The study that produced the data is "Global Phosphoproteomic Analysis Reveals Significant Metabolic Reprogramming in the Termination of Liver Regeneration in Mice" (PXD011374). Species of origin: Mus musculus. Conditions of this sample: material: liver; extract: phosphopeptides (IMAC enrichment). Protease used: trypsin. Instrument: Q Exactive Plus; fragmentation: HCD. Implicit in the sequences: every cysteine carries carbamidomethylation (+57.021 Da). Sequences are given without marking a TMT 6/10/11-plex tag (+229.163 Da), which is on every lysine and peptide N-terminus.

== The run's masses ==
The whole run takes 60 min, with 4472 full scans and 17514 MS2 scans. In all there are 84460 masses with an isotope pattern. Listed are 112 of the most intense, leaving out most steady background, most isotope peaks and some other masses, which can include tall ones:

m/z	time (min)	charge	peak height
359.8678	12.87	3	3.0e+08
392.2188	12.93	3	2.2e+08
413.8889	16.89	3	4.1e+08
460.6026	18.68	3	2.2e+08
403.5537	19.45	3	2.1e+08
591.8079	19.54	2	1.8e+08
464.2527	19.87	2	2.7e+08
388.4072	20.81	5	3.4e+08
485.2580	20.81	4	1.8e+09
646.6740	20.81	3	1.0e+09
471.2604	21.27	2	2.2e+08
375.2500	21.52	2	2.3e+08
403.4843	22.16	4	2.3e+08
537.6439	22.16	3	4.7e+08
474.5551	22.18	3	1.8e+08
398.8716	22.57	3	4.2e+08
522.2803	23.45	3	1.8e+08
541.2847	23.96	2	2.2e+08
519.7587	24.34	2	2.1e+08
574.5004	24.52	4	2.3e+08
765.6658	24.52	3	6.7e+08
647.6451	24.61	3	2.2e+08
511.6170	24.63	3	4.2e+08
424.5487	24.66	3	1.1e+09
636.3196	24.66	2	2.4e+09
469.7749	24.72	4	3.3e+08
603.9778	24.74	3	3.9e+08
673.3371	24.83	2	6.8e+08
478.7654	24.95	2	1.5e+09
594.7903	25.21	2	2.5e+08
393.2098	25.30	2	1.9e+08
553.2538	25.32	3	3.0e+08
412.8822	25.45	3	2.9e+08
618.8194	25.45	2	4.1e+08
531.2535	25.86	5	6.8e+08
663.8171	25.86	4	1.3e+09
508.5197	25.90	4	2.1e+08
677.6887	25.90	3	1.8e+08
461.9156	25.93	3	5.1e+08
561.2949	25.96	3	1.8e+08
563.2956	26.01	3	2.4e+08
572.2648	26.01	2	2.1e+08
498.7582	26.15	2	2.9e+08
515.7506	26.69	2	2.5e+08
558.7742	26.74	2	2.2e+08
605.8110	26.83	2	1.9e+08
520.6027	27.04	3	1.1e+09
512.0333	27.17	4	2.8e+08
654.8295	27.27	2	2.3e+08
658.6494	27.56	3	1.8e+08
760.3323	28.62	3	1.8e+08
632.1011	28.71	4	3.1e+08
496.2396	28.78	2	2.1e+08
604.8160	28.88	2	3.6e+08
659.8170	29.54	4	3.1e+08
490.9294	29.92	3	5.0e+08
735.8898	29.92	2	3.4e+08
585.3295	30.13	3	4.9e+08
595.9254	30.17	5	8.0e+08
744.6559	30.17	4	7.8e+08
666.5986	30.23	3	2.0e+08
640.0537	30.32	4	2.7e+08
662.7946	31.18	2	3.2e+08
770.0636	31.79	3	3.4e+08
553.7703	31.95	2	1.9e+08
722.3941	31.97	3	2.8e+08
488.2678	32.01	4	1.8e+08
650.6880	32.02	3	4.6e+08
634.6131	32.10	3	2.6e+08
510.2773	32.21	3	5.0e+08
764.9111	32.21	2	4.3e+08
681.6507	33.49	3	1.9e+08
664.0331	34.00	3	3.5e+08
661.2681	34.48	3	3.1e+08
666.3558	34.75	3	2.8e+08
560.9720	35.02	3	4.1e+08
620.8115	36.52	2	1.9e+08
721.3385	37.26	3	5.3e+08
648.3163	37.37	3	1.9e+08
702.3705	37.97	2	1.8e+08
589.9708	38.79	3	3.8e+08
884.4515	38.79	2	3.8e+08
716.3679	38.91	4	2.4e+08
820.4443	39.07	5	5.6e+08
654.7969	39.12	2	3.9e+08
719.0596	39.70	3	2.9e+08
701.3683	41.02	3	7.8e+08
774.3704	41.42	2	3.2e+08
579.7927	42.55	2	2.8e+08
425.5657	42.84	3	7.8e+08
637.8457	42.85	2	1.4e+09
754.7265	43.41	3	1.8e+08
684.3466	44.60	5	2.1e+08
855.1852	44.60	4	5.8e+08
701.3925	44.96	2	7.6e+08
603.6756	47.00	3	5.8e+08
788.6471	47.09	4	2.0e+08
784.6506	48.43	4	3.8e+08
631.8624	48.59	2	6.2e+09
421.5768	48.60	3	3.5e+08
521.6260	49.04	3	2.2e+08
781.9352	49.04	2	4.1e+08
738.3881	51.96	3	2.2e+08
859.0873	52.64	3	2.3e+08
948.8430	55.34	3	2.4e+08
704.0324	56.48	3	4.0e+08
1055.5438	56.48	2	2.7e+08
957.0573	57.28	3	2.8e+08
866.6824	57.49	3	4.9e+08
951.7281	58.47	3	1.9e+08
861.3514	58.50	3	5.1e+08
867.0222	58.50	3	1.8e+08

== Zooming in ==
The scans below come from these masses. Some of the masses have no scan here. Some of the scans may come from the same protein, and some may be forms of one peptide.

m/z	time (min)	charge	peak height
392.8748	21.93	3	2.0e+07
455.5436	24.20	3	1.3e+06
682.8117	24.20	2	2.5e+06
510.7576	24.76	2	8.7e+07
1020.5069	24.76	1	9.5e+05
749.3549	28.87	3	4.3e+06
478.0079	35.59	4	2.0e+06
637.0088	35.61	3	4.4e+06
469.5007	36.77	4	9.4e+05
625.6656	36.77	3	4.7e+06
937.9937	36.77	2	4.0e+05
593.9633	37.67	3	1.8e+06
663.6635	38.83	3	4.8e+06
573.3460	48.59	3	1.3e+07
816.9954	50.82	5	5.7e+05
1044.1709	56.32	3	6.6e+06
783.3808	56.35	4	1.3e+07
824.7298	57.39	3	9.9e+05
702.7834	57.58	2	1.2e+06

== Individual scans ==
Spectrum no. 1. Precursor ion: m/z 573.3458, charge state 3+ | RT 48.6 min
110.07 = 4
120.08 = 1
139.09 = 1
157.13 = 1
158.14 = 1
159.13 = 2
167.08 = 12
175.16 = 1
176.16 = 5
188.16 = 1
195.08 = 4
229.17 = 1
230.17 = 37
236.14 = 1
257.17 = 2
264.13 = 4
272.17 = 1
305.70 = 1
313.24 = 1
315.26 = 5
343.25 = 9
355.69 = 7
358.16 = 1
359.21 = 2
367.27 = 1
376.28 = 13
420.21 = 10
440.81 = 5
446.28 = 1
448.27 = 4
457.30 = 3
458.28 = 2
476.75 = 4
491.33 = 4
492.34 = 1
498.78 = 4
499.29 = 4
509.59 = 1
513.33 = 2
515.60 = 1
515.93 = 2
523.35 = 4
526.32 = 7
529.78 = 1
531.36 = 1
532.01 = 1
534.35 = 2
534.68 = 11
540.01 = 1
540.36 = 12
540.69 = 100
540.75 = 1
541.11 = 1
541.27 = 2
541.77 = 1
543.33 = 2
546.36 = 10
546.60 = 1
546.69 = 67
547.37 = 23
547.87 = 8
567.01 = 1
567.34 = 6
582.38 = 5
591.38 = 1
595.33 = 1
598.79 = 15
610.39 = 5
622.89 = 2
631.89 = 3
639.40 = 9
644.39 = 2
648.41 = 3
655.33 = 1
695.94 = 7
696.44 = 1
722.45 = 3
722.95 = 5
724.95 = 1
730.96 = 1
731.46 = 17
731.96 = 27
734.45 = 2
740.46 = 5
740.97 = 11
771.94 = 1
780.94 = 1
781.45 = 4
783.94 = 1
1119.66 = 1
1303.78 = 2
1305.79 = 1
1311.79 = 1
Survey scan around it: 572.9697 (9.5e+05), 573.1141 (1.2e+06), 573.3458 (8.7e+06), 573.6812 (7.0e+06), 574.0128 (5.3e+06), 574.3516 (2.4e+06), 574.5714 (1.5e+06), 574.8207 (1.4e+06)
Candidate: INS[+79.9663]LTFKK - secure
Fragment matches: y1 376.28, y2++ 367.27, y3++ 440.81, y4++ 491.33, y5++ 547.87, b1 343.25, b2 457.30, y6-H3PO4++ 582.38, b3-H3PO4 526.32, b4-H3PO4 639.40, b7-H3PO4++ 622.89, a1 315.26, parent-H3PO4+++ 540.69, parent-H2O+++ 567.34, imm(F) 120.08, cleaved tag 230.17

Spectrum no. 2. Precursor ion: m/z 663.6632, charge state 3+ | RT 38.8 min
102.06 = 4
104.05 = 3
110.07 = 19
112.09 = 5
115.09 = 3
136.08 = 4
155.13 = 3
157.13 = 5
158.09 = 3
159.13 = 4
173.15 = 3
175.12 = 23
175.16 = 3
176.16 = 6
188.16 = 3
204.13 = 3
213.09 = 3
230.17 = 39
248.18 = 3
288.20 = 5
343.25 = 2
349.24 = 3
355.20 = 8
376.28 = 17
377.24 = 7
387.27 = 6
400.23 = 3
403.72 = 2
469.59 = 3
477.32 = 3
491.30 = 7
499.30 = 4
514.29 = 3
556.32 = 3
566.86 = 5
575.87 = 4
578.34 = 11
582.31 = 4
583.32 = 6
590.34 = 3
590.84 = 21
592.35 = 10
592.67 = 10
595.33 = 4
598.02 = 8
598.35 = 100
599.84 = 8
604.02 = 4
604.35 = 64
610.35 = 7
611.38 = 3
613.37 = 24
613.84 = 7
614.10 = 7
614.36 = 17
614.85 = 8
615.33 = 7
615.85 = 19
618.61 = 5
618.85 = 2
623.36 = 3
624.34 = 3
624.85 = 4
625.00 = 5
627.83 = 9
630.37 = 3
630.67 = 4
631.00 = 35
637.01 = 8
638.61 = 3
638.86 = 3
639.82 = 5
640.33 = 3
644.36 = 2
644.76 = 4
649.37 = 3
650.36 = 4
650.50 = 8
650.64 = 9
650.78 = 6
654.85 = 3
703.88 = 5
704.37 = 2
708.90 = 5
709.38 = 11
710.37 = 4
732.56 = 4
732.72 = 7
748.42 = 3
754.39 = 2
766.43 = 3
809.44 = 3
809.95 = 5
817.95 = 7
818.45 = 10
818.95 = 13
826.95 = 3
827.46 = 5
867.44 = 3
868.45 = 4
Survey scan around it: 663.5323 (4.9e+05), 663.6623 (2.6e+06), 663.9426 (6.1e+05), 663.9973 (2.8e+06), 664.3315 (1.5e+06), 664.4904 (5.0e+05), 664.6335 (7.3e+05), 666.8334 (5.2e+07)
Candidate: FHS[+79.9663]GNKS[+79.9663]PEVLR - secure
Fragment matches: y1 175.12, y2 288.20, y3 387.27, y5 613.37, b1 377.24, b2 514.29, y1-NH3 158.09, b3-H3PO4 583.32, b4-H3PO4 640.33, b6-H3PO4++ 556.32, b7-H3PO4++ 639.82, a1 349.24, parent-H3PO4+++ 631.00, imm(E) 102.06, imm(H) 110.07, imm(R-NH3) 112.09, cleaved tag 230.17

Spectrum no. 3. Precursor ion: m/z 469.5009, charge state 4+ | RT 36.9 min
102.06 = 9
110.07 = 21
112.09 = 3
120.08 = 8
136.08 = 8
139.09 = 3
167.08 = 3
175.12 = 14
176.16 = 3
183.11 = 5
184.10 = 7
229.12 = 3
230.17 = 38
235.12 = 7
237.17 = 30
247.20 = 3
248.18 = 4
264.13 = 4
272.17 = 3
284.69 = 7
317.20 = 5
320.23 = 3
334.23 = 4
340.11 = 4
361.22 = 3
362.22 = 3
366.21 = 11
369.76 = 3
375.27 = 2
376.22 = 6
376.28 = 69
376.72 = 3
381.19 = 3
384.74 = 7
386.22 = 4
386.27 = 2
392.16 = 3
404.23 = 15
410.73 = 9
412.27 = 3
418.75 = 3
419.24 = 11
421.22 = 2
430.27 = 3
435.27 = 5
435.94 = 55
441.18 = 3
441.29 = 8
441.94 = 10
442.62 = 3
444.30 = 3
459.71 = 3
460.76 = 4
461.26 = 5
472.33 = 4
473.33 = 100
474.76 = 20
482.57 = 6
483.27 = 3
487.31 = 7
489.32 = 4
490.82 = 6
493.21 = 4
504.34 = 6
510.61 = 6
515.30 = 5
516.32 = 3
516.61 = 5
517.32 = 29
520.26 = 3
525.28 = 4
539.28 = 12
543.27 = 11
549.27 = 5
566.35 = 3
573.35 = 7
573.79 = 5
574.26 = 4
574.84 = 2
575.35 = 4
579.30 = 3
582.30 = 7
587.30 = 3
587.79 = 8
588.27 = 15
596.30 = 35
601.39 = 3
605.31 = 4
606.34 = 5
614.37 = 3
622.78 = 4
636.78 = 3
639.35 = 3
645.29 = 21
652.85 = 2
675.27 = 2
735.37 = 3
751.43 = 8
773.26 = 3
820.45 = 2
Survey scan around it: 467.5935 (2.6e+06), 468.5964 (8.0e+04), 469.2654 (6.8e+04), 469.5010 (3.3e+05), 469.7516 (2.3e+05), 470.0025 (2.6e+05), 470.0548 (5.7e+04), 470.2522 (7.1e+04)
Candidate: SSLPHS[+79.9663]QENLPK - secure
Fragment matches: y1 376.28, y2 473.33, y2++ 237.17, y8+++ 421.22, b1 317.20, b2 404.23, b3 517.32, b4 614.37, b5 751.43, b5++ 376.22, b8++ 588.27, b9++ 645.29, b2-H2O 386.22, b6-H3PO4 820.45, b6-H3PO4++ 410.73, b7-H3PO4++ 474.76, b8-H3PO4++ 539.28, b9-H3PO4++ 596.30, b9-NH3++ 636.78, b10-H3PO4++ 652.85, int. PH 235.12, imm(E) 102.06, imm(H) 110.07, cleaved tag 230.17

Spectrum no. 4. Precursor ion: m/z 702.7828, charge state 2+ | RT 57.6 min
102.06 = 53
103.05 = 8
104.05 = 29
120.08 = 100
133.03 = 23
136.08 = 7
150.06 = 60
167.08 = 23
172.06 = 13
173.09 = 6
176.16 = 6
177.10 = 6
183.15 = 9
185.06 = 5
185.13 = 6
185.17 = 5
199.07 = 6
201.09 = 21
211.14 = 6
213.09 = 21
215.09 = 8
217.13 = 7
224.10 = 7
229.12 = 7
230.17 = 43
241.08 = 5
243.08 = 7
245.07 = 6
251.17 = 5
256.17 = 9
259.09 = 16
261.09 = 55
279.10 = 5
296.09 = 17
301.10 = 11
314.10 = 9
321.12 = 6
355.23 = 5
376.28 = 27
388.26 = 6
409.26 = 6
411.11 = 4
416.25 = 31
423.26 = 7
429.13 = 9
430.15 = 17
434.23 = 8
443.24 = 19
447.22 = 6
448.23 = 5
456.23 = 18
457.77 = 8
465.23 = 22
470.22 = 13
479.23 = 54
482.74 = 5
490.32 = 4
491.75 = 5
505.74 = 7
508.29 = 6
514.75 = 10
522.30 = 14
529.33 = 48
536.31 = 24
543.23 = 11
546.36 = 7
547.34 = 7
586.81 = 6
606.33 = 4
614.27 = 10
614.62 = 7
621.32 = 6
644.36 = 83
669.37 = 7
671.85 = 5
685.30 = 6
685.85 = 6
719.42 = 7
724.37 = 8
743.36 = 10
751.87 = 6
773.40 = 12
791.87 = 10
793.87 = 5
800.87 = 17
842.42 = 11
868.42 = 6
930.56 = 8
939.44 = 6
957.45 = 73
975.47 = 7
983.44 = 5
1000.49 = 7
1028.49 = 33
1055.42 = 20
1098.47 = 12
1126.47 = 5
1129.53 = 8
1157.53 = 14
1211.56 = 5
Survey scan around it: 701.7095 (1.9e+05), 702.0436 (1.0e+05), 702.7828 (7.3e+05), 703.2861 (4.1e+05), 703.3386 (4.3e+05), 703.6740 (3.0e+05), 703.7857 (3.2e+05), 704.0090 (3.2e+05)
Candidate: WLDES[+79.9663]DAEM - secure
Fragment matches: y1 150.06, y2 279.10, b1 416.25, b2 529.33, b3 644.36, b4 773.40, b6 1055.42, b7 1126.47, y2-H2O 261.09, b5-H3PO4 842.42, b6-H3PO4 957.45, b7-H3PO4 1028.49, b8-H3PO4 1157.53, a1 388.26, a7 1098.47, imm(E) 102.06, imm(M) 104.05, cleaved tag 230.17

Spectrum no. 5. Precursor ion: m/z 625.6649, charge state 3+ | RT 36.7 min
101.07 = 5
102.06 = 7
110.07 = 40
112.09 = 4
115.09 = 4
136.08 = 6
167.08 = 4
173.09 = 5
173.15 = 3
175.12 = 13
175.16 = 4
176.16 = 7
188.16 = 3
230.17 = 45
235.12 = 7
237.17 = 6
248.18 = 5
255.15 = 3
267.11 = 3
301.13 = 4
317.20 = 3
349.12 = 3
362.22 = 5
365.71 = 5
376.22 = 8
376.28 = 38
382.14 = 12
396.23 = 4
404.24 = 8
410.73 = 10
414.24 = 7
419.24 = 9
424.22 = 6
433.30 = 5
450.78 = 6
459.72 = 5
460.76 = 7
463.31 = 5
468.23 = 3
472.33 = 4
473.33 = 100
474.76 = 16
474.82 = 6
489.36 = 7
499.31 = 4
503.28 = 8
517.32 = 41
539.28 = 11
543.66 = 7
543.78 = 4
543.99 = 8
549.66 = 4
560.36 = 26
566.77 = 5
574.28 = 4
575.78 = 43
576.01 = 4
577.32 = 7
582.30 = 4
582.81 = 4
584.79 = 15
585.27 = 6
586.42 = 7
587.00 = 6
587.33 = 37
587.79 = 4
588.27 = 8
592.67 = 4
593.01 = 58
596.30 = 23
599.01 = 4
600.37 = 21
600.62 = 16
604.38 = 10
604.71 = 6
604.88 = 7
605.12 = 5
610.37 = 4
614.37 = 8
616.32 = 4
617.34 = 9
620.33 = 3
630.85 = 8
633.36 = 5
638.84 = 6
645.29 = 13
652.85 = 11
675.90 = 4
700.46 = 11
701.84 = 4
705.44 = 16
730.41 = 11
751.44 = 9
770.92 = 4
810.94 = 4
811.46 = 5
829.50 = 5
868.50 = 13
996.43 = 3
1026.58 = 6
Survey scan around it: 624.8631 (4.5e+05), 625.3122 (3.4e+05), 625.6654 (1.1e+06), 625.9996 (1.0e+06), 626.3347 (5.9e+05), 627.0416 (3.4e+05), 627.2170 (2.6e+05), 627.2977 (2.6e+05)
Same neutral mass as scan 3, at another charge and at about the same time. The peaks in common include that scan's b4, b5, b5++, b8++, b9++, y1, y2 and y2++.
Candidate: SSLPHS[+79.9663]QENLPK - secure
Fragment matches: y1 376.28, y2 473.33, y2++ 237.17, y3 586.42, y4 700.46, y5 829.50, b1 317.20, b2 404.24, b3 517.32, b4 614.37, b5 751.44, b5++ 376.22, b6++ 459.72, b8++ 588.27, b9++ 645.29, b10++ 701.84, y7-H3PO4 1026.58, y9-H3PO4++ 630.85, b3-H2O 499.31, b6-H3PO4++ 410.73, b7-H3PO4++ 474.76, b8-H3PO4++ 539.28, b9-H3PO4++ 596.30, b10-H3PO4++ 652.85, parent-H3PO4+++ 593.01, int. PH 235.12, imm(Q) 101.07, imm(E) 102.06, imm(H) 110.07, cleaved tag 230.17

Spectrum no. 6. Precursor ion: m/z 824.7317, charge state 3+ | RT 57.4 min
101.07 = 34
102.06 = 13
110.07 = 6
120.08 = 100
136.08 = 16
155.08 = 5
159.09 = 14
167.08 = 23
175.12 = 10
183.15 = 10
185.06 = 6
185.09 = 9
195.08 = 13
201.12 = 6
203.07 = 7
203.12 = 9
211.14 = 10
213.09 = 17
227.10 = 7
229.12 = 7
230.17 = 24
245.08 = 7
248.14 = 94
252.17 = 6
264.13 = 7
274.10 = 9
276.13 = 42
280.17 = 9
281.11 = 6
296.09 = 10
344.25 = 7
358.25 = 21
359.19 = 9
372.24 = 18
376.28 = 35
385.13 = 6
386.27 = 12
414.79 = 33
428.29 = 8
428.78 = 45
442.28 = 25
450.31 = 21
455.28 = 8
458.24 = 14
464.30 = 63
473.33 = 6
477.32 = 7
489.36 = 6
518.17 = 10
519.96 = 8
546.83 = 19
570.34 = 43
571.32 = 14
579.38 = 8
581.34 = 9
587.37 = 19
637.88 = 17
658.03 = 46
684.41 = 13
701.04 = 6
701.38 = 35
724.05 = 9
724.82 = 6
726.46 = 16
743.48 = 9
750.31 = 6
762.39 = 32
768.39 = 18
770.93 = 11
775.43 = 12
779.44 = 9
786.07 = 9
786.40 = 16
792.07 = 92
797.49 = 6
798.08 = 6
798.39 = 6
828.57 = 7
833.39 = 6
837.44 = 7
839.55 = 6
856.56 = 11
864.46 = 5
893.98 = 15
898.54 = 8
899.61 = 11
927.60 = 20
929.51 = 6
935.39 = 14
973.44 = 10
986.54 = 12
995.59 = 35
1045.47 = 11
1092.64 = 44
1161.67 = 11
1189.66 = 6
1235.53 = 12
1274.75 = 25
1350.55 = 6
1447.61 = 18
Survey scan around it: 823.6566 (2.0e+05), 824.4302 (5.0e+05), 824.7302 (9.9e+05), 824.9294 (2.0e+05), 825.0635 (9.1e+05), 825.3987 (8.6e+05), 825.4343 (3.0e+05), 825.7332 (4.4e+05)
Candidate: RPLFLAPDFDRWLDES[+79.9663]DA - secure
Fragment matches: b1 386.27, b4 743.48, b4++ 372.24, b5 856.56, b5++ 428.78, b6 927.60, b6++ 464.30, b8++ 570.34, b10++ 701.38, b11++ 779.44, b14++ 986.54, y3-H3PO4 274.10, y5-H3PO4 518.17, y8-H3PO4 973.44, y10-H3PO4 1235.53, y11-H3PO4 1350.55, y12-H3PO4 1447.61, b3-NH3 579.38, b4-NH3 726.46, b11-NH3++ 770.93, a6 899.61, parent-H3PO4+++ 792.07, imm(E) 102.06, imm(F) 120.08, imm(W) 159.09, cleaved tag 230.17

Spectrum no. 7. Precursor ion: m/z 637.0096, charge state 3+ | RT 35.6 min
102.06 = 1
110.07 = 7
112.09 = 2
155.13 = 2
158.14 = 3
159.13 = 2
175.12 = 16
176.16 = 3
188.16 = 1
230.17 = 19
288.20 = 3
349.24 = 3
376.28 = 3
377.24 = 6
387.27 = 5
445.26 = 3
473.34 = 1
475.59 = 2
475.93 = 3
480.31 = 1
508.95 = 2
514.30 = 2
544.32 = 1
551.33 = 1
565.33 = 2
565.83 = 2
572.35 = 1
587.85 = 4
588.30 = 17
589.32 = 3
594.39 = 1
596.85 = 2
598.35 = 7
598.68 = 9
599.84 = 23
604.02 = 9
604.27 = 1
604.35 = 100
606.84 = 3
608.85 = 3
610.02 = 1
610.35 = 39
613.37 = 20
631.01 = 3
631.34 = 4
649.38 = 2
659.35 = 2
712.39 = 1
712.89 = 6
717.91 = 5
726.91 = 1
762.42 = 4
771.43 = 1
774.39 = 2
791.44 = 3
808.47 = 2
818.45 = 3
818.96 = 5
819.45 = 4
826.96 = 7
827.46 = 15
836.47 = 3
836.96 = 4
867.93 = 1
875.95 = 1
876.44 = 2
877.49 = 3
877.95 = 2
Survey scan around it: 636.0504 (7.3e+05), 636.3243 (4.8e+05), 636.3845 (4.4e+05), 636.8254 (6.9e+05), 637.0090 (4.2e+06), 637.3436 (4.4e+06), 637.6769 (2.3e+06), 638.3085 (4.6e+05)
Relative to scan 2, the neutral mass is about 79.96 Da lighter. Recurring here: scan 2's b1, b2, y1, y2, y3 and y5.
Candidate: FHSGNKS[+79.9663]PEVLR - probable
Fragment matches: y1 175.12, y2 288.20, y3 387.27, y5 613.37, b1 377.24, b2 514.30, b6++ 565.33, y10-H3PO4++ 649.38, y11-H3PO4++ 717.91, b7-H3PO4++ 599.84, b9-H3PO4++ 712.89, b10-H3PO4++ 762.42, b11-H3PO4++ 818.96, a1 349.24, parent-H3PO4+++ 604.35, parent-H2O+++ 631.01, parent-NH3+++ 631.34, imm(E) 102.06, imm(H) 110.07, imm(R-NH3) 112.09, cleaved tag 230.17

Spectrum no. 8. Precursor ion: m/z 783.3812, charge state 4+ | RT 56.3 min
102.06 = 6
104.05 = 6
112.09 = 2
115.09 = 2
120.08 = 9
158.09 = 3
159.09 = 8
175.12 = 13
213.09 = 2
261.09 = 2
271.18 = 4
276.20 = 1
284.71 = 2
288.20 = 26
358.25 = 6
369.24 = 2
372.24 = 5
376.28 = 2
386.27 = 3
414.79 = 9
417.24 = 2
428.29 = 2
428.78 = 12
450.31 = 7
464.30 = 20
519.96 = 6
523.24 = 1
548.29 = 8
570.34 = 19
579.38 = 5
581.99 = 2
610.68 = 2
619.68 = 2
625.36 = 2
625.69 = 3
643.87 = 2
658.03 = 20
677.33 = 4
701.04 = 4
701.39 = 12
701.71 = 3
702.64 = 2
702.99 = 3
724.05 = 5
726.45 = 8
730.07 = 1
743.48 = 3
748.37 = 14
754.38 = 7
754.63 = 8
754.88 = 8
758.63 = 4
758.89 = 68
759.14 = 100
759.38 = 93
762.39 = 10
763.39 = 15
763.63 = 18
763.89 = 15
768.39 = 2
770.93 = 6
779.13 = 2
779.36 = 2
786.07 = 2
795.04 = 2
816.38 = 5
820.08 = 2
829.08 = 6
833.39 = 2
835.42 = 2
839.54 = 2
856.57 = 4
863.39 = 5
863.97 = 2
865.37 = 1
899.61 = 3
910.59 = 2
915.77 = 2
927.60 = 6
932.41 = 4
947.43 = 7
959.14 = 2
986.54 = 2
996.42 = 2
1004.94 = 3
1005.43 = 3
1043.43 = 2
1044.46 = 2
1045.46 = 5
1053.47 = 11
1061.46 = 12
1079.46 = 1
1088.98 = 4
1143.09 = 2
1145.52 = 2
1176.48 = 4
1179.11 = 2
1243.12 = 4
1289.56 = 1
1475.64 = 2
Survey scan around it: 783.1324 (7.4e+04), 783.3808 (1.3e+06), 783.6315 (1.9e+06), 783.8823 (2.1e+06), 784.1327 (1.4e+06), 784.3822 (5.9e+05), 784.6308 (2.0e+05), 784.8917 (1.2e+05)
Compared with scan 6, the neutral mass is about 658.32 Da heavier. The peaks in common include that scan's b4++, b5, b5++, b6, b6++, b8++, b10++ and b14++.
Candidate: RPLFLAPDFDRWLDES[+79.9663]DAEMELR - secure
Fragment matches: y1 175.12, y2 288.20, y3 417.24, y4 548.29, y5 677.33, y6 748.37, y7 863.39, y13++ 865.37, y15++ 996.42, b1 386.27, b4 743.48, b4++ 372.24, b5 856.57, b5++ 428.78, b6 927.60, b6++ 464.30, b8++ 570.34, b9++ 643.87, b10++ 701.39, b11+++ 519.96, b12+++ 581.99, b13+++ 619.68, b14++ 986.54, b14+++ 658.03, b15+++ 701.04, b17+++ 795.04, y1-NH3 158.09, y2-NH3 271.18, y8-H3PO4 932.41, y9-H3PO4 1061.46, y10-H3PO4 1176.48, y11-H3PO4 1289.56, y12-H3PO4 1475.64, y13-H3PO4++ 816.38, y15-H3PO4++ 947.43, y16-H3PO4++ 1004.94, y17-H3PO4++ 1053.47, y18-H3PO4++ 1088.98, y19-H3PO4++ 1145.52, b3-NH3 579.38, b4-NH3 726.45, b5-NH3 839.54, b11-NH3++ 770.93, b12-NH3++ 863.97, b17-H3PO4++ 1143.09, b19-H3PO4++ 1243.12, a6 899.61, parent-H3PO4++++ 758.89, parent-NH3++++ 779.13, int. PD 213.09, int. EM 261.09, imm(E) 102.06, imm(M) 104.05, imm(R-NH3) 112.09, imm(F) 120.08, imm(W) 159.09, parent-H3PO4++++ isotope 759.14, parent-H3PO4++++ 2nd isotope 759.38

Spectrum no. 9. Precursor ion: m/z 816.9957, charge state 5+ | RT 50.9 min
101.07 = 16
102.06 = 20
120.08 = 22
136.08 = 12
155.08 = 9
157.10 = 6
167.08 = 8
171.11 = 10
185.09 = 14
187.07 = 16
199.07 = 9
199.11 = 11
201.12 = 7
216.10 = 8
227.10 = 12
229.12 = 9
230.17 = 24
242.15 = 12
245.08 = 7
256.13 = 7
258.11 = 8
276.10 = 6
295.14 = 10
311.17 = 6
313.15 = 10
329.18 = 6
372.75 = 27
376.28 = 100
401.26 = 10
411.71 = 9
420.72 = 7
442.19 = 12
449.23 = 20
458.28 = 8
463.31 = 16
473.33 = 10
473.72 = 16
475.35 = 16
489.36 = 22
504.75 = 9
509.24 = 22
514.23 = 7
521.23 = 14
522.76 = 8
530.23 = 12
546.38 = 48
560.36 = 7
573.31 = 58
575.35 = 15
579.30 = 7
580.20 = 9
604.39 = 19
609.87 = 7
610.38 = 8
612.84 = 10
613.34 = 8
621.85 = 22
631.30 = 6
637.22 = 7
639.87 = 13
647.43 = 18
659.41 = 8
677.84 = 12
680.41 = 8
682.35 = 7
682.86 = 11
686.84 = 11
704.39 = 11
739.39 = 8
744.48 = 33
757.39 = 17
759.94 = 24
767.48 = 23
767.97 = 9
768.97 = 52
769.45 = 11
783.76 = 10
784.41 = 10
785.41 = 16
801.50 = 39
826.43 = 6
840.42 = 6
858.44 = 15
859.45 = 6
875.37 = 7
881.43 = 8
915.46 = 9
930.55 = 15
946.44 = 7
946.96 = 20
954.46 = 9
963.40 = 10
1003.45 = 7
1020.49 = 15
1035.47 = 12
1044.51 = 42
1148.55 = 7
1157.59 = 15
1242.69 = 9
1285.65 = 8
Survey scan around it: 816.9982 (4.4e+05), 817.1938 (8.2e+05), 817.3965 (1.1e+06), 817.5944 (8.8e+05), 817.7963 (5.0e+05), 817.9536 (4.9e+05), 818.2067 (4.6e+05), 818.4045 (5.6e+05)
Candidate: EVDPSTGELQS[+79.9663]LQM[+15.9949]PESEGPSSLDPSQEGPTGLK - outside chance; or EVDPSTGELQSLQM[+15.9949]PES[+79.9663]EGPSSLDPSQEGPTGLK - outside chance; or EVDPSTGELQSLQM[+15.9949]PESEGPS[+79.9663]SLDPSQEGPTGLK - outside chance; or EVDPSTGELQSLQM[+15.9949]PESEGPSS[+79.9663]LDPSQEGPTGLK - outside chance
Fragment matches under the best match: y1 376.28, y2 489.36, y3 546.38, y4 647.43, y5 744.48, y5++ 372.75, y6 801.50, y6++ 401.26, y7 930.55, y10 1242.69, y10++ 621.85, b2 458.28, b3 573.31, b5 757.39, b6 858.44, b7 915.46, b8 1044.51, b9 1157.59, b10 1285.65, y10-H2O++ 612.84, y10-NH3++ 613.34, b5-H2O 739.39, b6-H2O 840.42, int. GPT 256.13, int. PSQ-H2O 295.14, int. PSQ 313.15, int. PSQE 442.19, imm(Q) 101.07, imm(E) 102.06, cleaved tag 230.17

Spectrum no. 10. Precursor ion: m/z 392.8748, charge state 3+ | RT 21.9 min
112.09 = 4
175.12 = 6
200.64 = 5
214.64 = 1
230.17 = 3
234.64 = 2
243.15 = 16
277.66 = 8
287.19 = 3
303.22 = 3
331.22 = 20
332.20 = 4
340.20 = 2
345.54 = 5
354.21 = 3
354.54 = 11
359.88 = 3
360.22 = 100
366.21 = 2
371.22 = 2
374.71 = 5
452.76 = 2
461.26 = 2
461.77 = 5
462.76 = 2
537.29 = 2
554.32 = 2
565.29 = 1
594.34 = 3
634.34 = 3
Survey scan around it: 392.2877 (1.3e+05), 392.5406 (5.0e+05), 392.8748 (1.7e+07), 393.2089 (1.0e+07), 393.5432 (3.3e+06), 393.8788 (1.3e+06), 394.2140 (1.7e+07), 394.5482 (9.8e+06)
Candidate: TPPS[+79.9663]PGRR - secure
Fragment matches: y1 175.12, y4++ 243.15, b1 331.22, y3-NH3 371.22, y4-NH3++ 234.64, y5-H3PO4 554.32, y5-H3PO4++ 277.66, y7-H3PO4++ 374.71, b4-H3PO4 594.34, b7-H3PO4++ 452.76, a1 303.22, parent-H3PO4+++ 360.22, imm(R-NH3) 112.09, cleaved tag 230.17

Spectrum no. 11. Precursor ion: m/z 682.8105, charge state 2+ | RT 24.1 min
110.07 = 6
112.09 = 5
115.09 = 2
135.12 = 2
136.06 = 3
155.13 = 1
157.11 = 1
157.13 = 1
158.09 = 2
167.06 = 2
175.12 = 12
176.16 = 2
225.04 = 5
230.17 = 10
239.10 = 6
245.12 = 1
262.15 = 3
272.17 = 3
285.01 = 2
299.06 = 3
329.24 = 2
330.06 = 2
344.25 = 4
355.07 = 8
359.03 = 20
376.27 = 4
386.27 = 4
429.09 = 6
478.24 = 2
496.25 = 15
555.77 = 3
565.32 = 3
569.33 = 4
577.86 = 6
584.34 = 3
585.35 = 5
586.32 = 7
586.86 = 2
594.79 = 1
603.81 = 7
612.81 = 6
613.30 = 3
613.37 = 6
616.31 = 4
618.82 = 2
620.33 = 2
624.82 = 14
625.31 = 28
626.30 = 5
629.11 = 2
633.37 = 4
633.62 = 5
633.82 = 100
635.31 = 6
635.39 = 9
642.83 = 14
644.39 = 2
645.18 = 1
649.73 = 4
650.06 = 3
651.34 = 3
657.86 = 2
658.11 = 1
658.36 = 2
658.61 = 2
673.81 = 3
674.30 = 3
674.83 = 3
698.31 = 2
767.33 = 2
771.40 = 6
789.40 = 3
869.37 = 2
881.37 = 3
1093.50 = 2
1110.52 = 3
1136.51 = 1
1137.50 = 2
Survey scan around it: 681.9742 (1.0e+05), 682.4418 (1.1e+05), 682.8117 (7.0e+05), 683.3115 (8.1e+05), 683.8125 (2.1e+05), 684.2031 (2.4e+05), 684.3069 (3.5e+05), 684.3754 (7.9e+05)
Candidate: RNS[+79.9663]SDSFSR - probable
Fragment matches: y1 175.12, y2 262.15, y4 496.25, y6 698.31, b1 386.27, b5 869.37, y1-H2O 157.11, y1-NH3 158.09, y2-NH3 245.12, y4-H2O 478.24, y7-H3PO4 767.33, y8-H3PO4 881.37, b3-H3PO4 569.33, b5-H3PO4 771.40, parent-H3PO4++ 633.82, parent-H2O++ 673.81, parent-NH3++ 674.30, imm(R-NH3) 112.09, cleaved tag 230.17

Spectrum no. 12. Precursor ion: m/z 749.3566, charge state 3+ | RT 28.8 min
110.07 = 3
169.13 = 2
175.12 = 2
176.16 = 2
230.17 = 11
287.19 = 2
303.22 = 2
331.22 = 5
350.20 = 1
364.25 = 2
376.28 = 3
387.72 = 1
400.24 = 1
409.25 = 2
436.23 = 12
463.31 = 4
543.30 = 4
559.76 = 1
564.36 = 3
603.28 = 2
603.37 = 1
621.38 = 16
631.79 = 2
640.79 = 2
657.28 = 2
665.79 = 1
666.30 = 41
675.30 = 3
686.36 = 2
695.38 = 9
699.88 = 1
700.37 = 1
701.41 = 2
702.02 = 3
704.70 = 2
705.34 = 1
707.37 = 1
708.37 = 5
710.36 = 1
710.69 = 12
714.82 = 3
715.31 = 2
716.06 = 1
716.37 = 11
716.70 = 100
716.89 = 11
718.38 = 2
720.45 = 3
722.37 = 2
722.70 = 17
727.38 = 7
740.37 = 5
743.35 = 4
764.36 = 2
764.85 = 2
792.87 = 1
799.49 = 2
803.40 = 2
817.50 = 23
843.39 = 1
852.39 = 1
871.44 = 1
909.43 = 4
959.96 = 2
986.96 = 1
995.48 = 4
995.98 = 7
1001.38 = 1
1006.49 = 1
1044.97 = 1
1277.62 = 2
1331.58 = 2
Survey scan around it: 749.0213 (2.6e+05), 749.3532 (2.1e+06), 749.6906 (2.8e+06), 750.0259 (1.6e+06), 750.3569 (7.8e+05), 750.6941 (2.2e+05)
Candidate: TPDRGDCSSGS[+79.9663]PVGTSK - secure
Fragment matches: y1 376.28, y2 463.31, y3 564.36, y4 621.38, y5 720.45, y6 817.50, y6++ 409.25, y14++ 852.39, b1 331.22, b3 543.30, b4++ 350.20, b6 871.44, b6++ 436.23, b8++ 559.76, b9++ 603.28, b10++ 631.79, y4-H2O 603.37, y6-H2O 799.49, y6-H2O++ 400.24, y14-H3PO4++ 803.40, y16-H3PO4++ 909.43, b11-H3PO4 1331.58, b11-H3PO4++ 666.30, b12-H3PO4++ 714.82, b13-H3PO4++ 764.36, b14-H3PO4++ 792.87, b15-H3PO4++ 843.39, a1 303.22, parent-H3PO4+++ 716.70, parent-H2O+++ 743.35, cleaved tag 230.17

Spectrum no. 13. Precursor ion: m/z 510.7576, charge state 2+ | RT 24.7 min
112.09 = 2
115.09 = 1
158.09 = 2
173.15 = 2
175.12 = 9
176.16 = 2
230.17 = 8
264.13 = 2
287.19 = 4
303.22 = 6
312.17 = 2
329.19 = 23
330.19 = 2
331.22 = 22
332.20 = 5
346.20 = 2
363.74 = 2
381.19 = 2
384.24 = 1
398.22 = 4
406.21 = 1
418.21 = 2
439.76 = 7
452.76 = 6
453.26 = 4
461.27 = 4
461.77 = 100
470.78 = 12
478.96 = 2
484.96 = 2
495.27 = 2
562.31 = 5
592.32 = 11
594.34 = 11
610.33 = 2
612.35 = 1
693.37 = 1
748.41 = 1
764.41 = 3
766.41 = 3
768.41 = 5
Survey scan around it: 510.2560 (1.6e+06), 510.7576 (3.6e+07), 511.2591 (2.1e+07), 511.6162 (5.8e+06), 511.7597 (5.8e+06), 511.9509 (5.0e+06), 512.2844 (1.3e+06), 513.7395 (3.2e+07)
Candidate: TPPS[+79.9663]PGR - probable
Fragment matches: y1 175.12, y3 329.19, b1 331.22, y1-NH3 158.09, y3-NH3 312.17, y4-H3PO4 398.22, y5-H3PO4 495.27, y6-H3PO4 592.32, b4-H3PO4 594.34, b6-H3PO4 748.41, a1 303.22, parent-H3PO4++ 461.77, imm(R-NH3) 112.09, cleaved tag 230.17

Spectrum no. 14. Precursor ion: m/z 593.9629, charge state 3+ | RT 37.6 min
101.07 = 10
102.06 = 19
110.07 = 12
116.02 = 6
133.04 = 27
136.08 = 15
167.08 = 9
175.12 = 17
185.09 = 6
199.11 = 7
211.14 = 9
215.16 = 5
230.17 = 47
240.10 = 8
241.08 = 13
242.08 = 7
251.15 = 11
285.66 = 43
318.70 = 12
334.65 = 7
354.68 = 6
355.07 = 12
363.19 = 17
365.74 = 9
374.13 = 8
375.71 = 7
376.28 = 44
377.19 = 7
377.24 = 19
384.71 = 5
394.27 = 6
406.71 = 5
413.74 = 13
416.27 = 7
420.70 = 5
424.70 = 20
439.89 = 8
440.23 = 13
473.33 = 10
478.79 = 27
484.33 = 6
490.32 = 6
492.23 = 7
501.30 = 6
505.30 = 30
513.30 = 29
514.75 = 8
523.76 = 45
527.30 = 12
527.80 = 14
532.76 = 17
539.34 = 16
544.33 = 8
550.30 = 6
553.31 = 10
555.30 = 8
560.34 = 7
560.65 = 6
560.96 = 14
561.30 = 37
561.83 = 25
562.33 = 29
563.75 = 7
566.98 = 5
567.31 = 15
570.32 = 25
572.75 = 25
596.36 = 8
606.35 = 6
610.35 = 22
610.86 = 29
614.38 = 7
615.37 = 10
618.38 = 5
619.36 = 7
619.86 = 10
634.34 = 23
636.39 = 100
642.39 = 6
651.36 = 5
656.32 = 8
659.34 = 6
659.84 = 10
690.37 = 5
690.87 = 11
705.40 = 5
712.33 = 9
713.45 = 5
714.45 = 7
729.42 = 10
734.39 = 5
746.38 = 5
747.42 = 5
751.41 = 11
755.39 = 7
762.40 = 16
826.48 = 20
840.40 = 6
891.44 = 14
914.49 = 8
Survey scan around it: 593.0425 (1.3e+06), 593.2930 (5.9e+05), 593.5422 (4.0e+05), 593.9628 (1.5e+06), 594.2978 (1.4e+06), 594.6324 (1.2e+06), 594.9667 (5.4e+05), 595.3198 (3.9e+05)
Candidate: RDS[+79.9663]PTYDPYK - secure
Fragment matches: y1 376.28, y2 539.34, y3 636.39, y3++ 318.70, y4 751.41, b2 501.30, b2++ 251.15, b3++ 334.65, b7++ 572.75, y3-H2O 618.38, y3-NH3 619.36, y4-NH3 734.39, b3-H3PO4 570.32, b3-H3PO4++ 285.66, b5-H3PO4++ 384.71, b5-H2O++ 424.70, b7-H3PO4++ 523.76, b7-H2O++ 563.75, parent-H3PO4+++ 561.30, imm(Y) 136.08, cleaved tag 230.17

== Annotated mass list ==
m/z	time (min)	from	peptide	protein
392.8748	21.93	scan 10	TPPS[+79.9663]PGRR	Dpy19l1
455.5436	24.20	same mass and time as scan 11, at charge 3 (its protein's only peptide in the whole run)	RNS[+79.9663]SDSFSR	Ttc14 (rests on one peptide)
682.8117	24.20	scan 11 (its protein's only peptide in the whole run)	RNS[+79.9663]SDSFSR	Ttc14 (rests on one peptide)
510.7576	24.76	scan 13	TPPS[+79.9663]PGR	Dpy19l1
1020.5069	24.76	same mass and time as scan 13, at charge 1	TPPS[+79.9663]PGR	Dpy19l1
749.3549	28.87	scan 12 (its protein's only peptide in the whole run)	TPDRGDCSSGS[+79.9663]PVGTSK	Nsd1 (rests on one peptide)
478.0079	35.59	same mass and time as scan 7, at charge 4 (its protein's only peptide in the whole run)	FHSGNKS[+79.9663]PEVLR	Clcc1 (rests on one peptide)
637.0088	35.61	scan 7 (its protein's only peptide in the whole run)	FHSGNKS[+79.9663]PEVLR	Clcc1 (rests on one peptide)
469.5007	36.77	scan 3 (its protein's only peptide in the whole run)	SSLPHS[+79.9663]QENLPK	Irf3 (rests on one peptide)
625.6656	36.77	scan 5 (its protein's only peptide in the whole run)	SSLPHS[+79.9663]QENLPK	Irf3 (rests on one peptide)
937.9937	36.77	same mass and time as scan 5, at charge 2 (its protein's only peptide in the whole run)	SSLPHS[+79.9663]QENLPK	Irf3 (rests on one peptide)
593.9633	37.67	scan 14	RDS[+79.9663]PTYDPYK	Clasrp
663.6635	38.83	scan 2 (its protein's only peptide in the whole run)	FHS[+79.9663]GNKS[+79.9663]PEVLR	Clcc1 (rests on one peptide)
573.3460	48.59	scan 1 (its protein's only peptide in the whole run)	INS[+79.9663]LTFKK	Dock6 (rests on one peptide)
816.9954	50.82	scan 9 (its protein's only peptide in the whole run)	EVDPSTGELQS[+79.9663]LQM[+15.9949]PESEGPSSLDPSQEGPTGLK (site uncertain)	Sqstm1 (rests on one peptide)
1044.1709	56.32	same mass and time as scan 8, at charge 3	RPLFLAPDFDRWLDES[+79.9663]DAEMELR	Hacd3
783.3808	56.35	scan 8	RPLFLAPDFDRWLDES[+79.9663]DAEMELR	Hacd3
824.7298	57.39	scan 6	RPLFLAPDFDRWLDES[+79.9663]DA	Hacd3
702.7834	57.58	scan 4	WLDES[+79.9663]DAEM	Hacd3

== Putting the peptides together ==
- Scans 4, 6 and 8: 3 peptides of Very-long-chain (3R)-3-hydroxyacyl-CoA dehydratase 3 (Hacd3, Q8K2C9). These scans cover residues 99-121 of its 362 residues.
- Scans 10 and 13: 2 peptides of Protein C-mannosyl-transferase DPY19L1 (Dpy19l1, A6X919). These scans cover residues 43-50 of its 746 residues.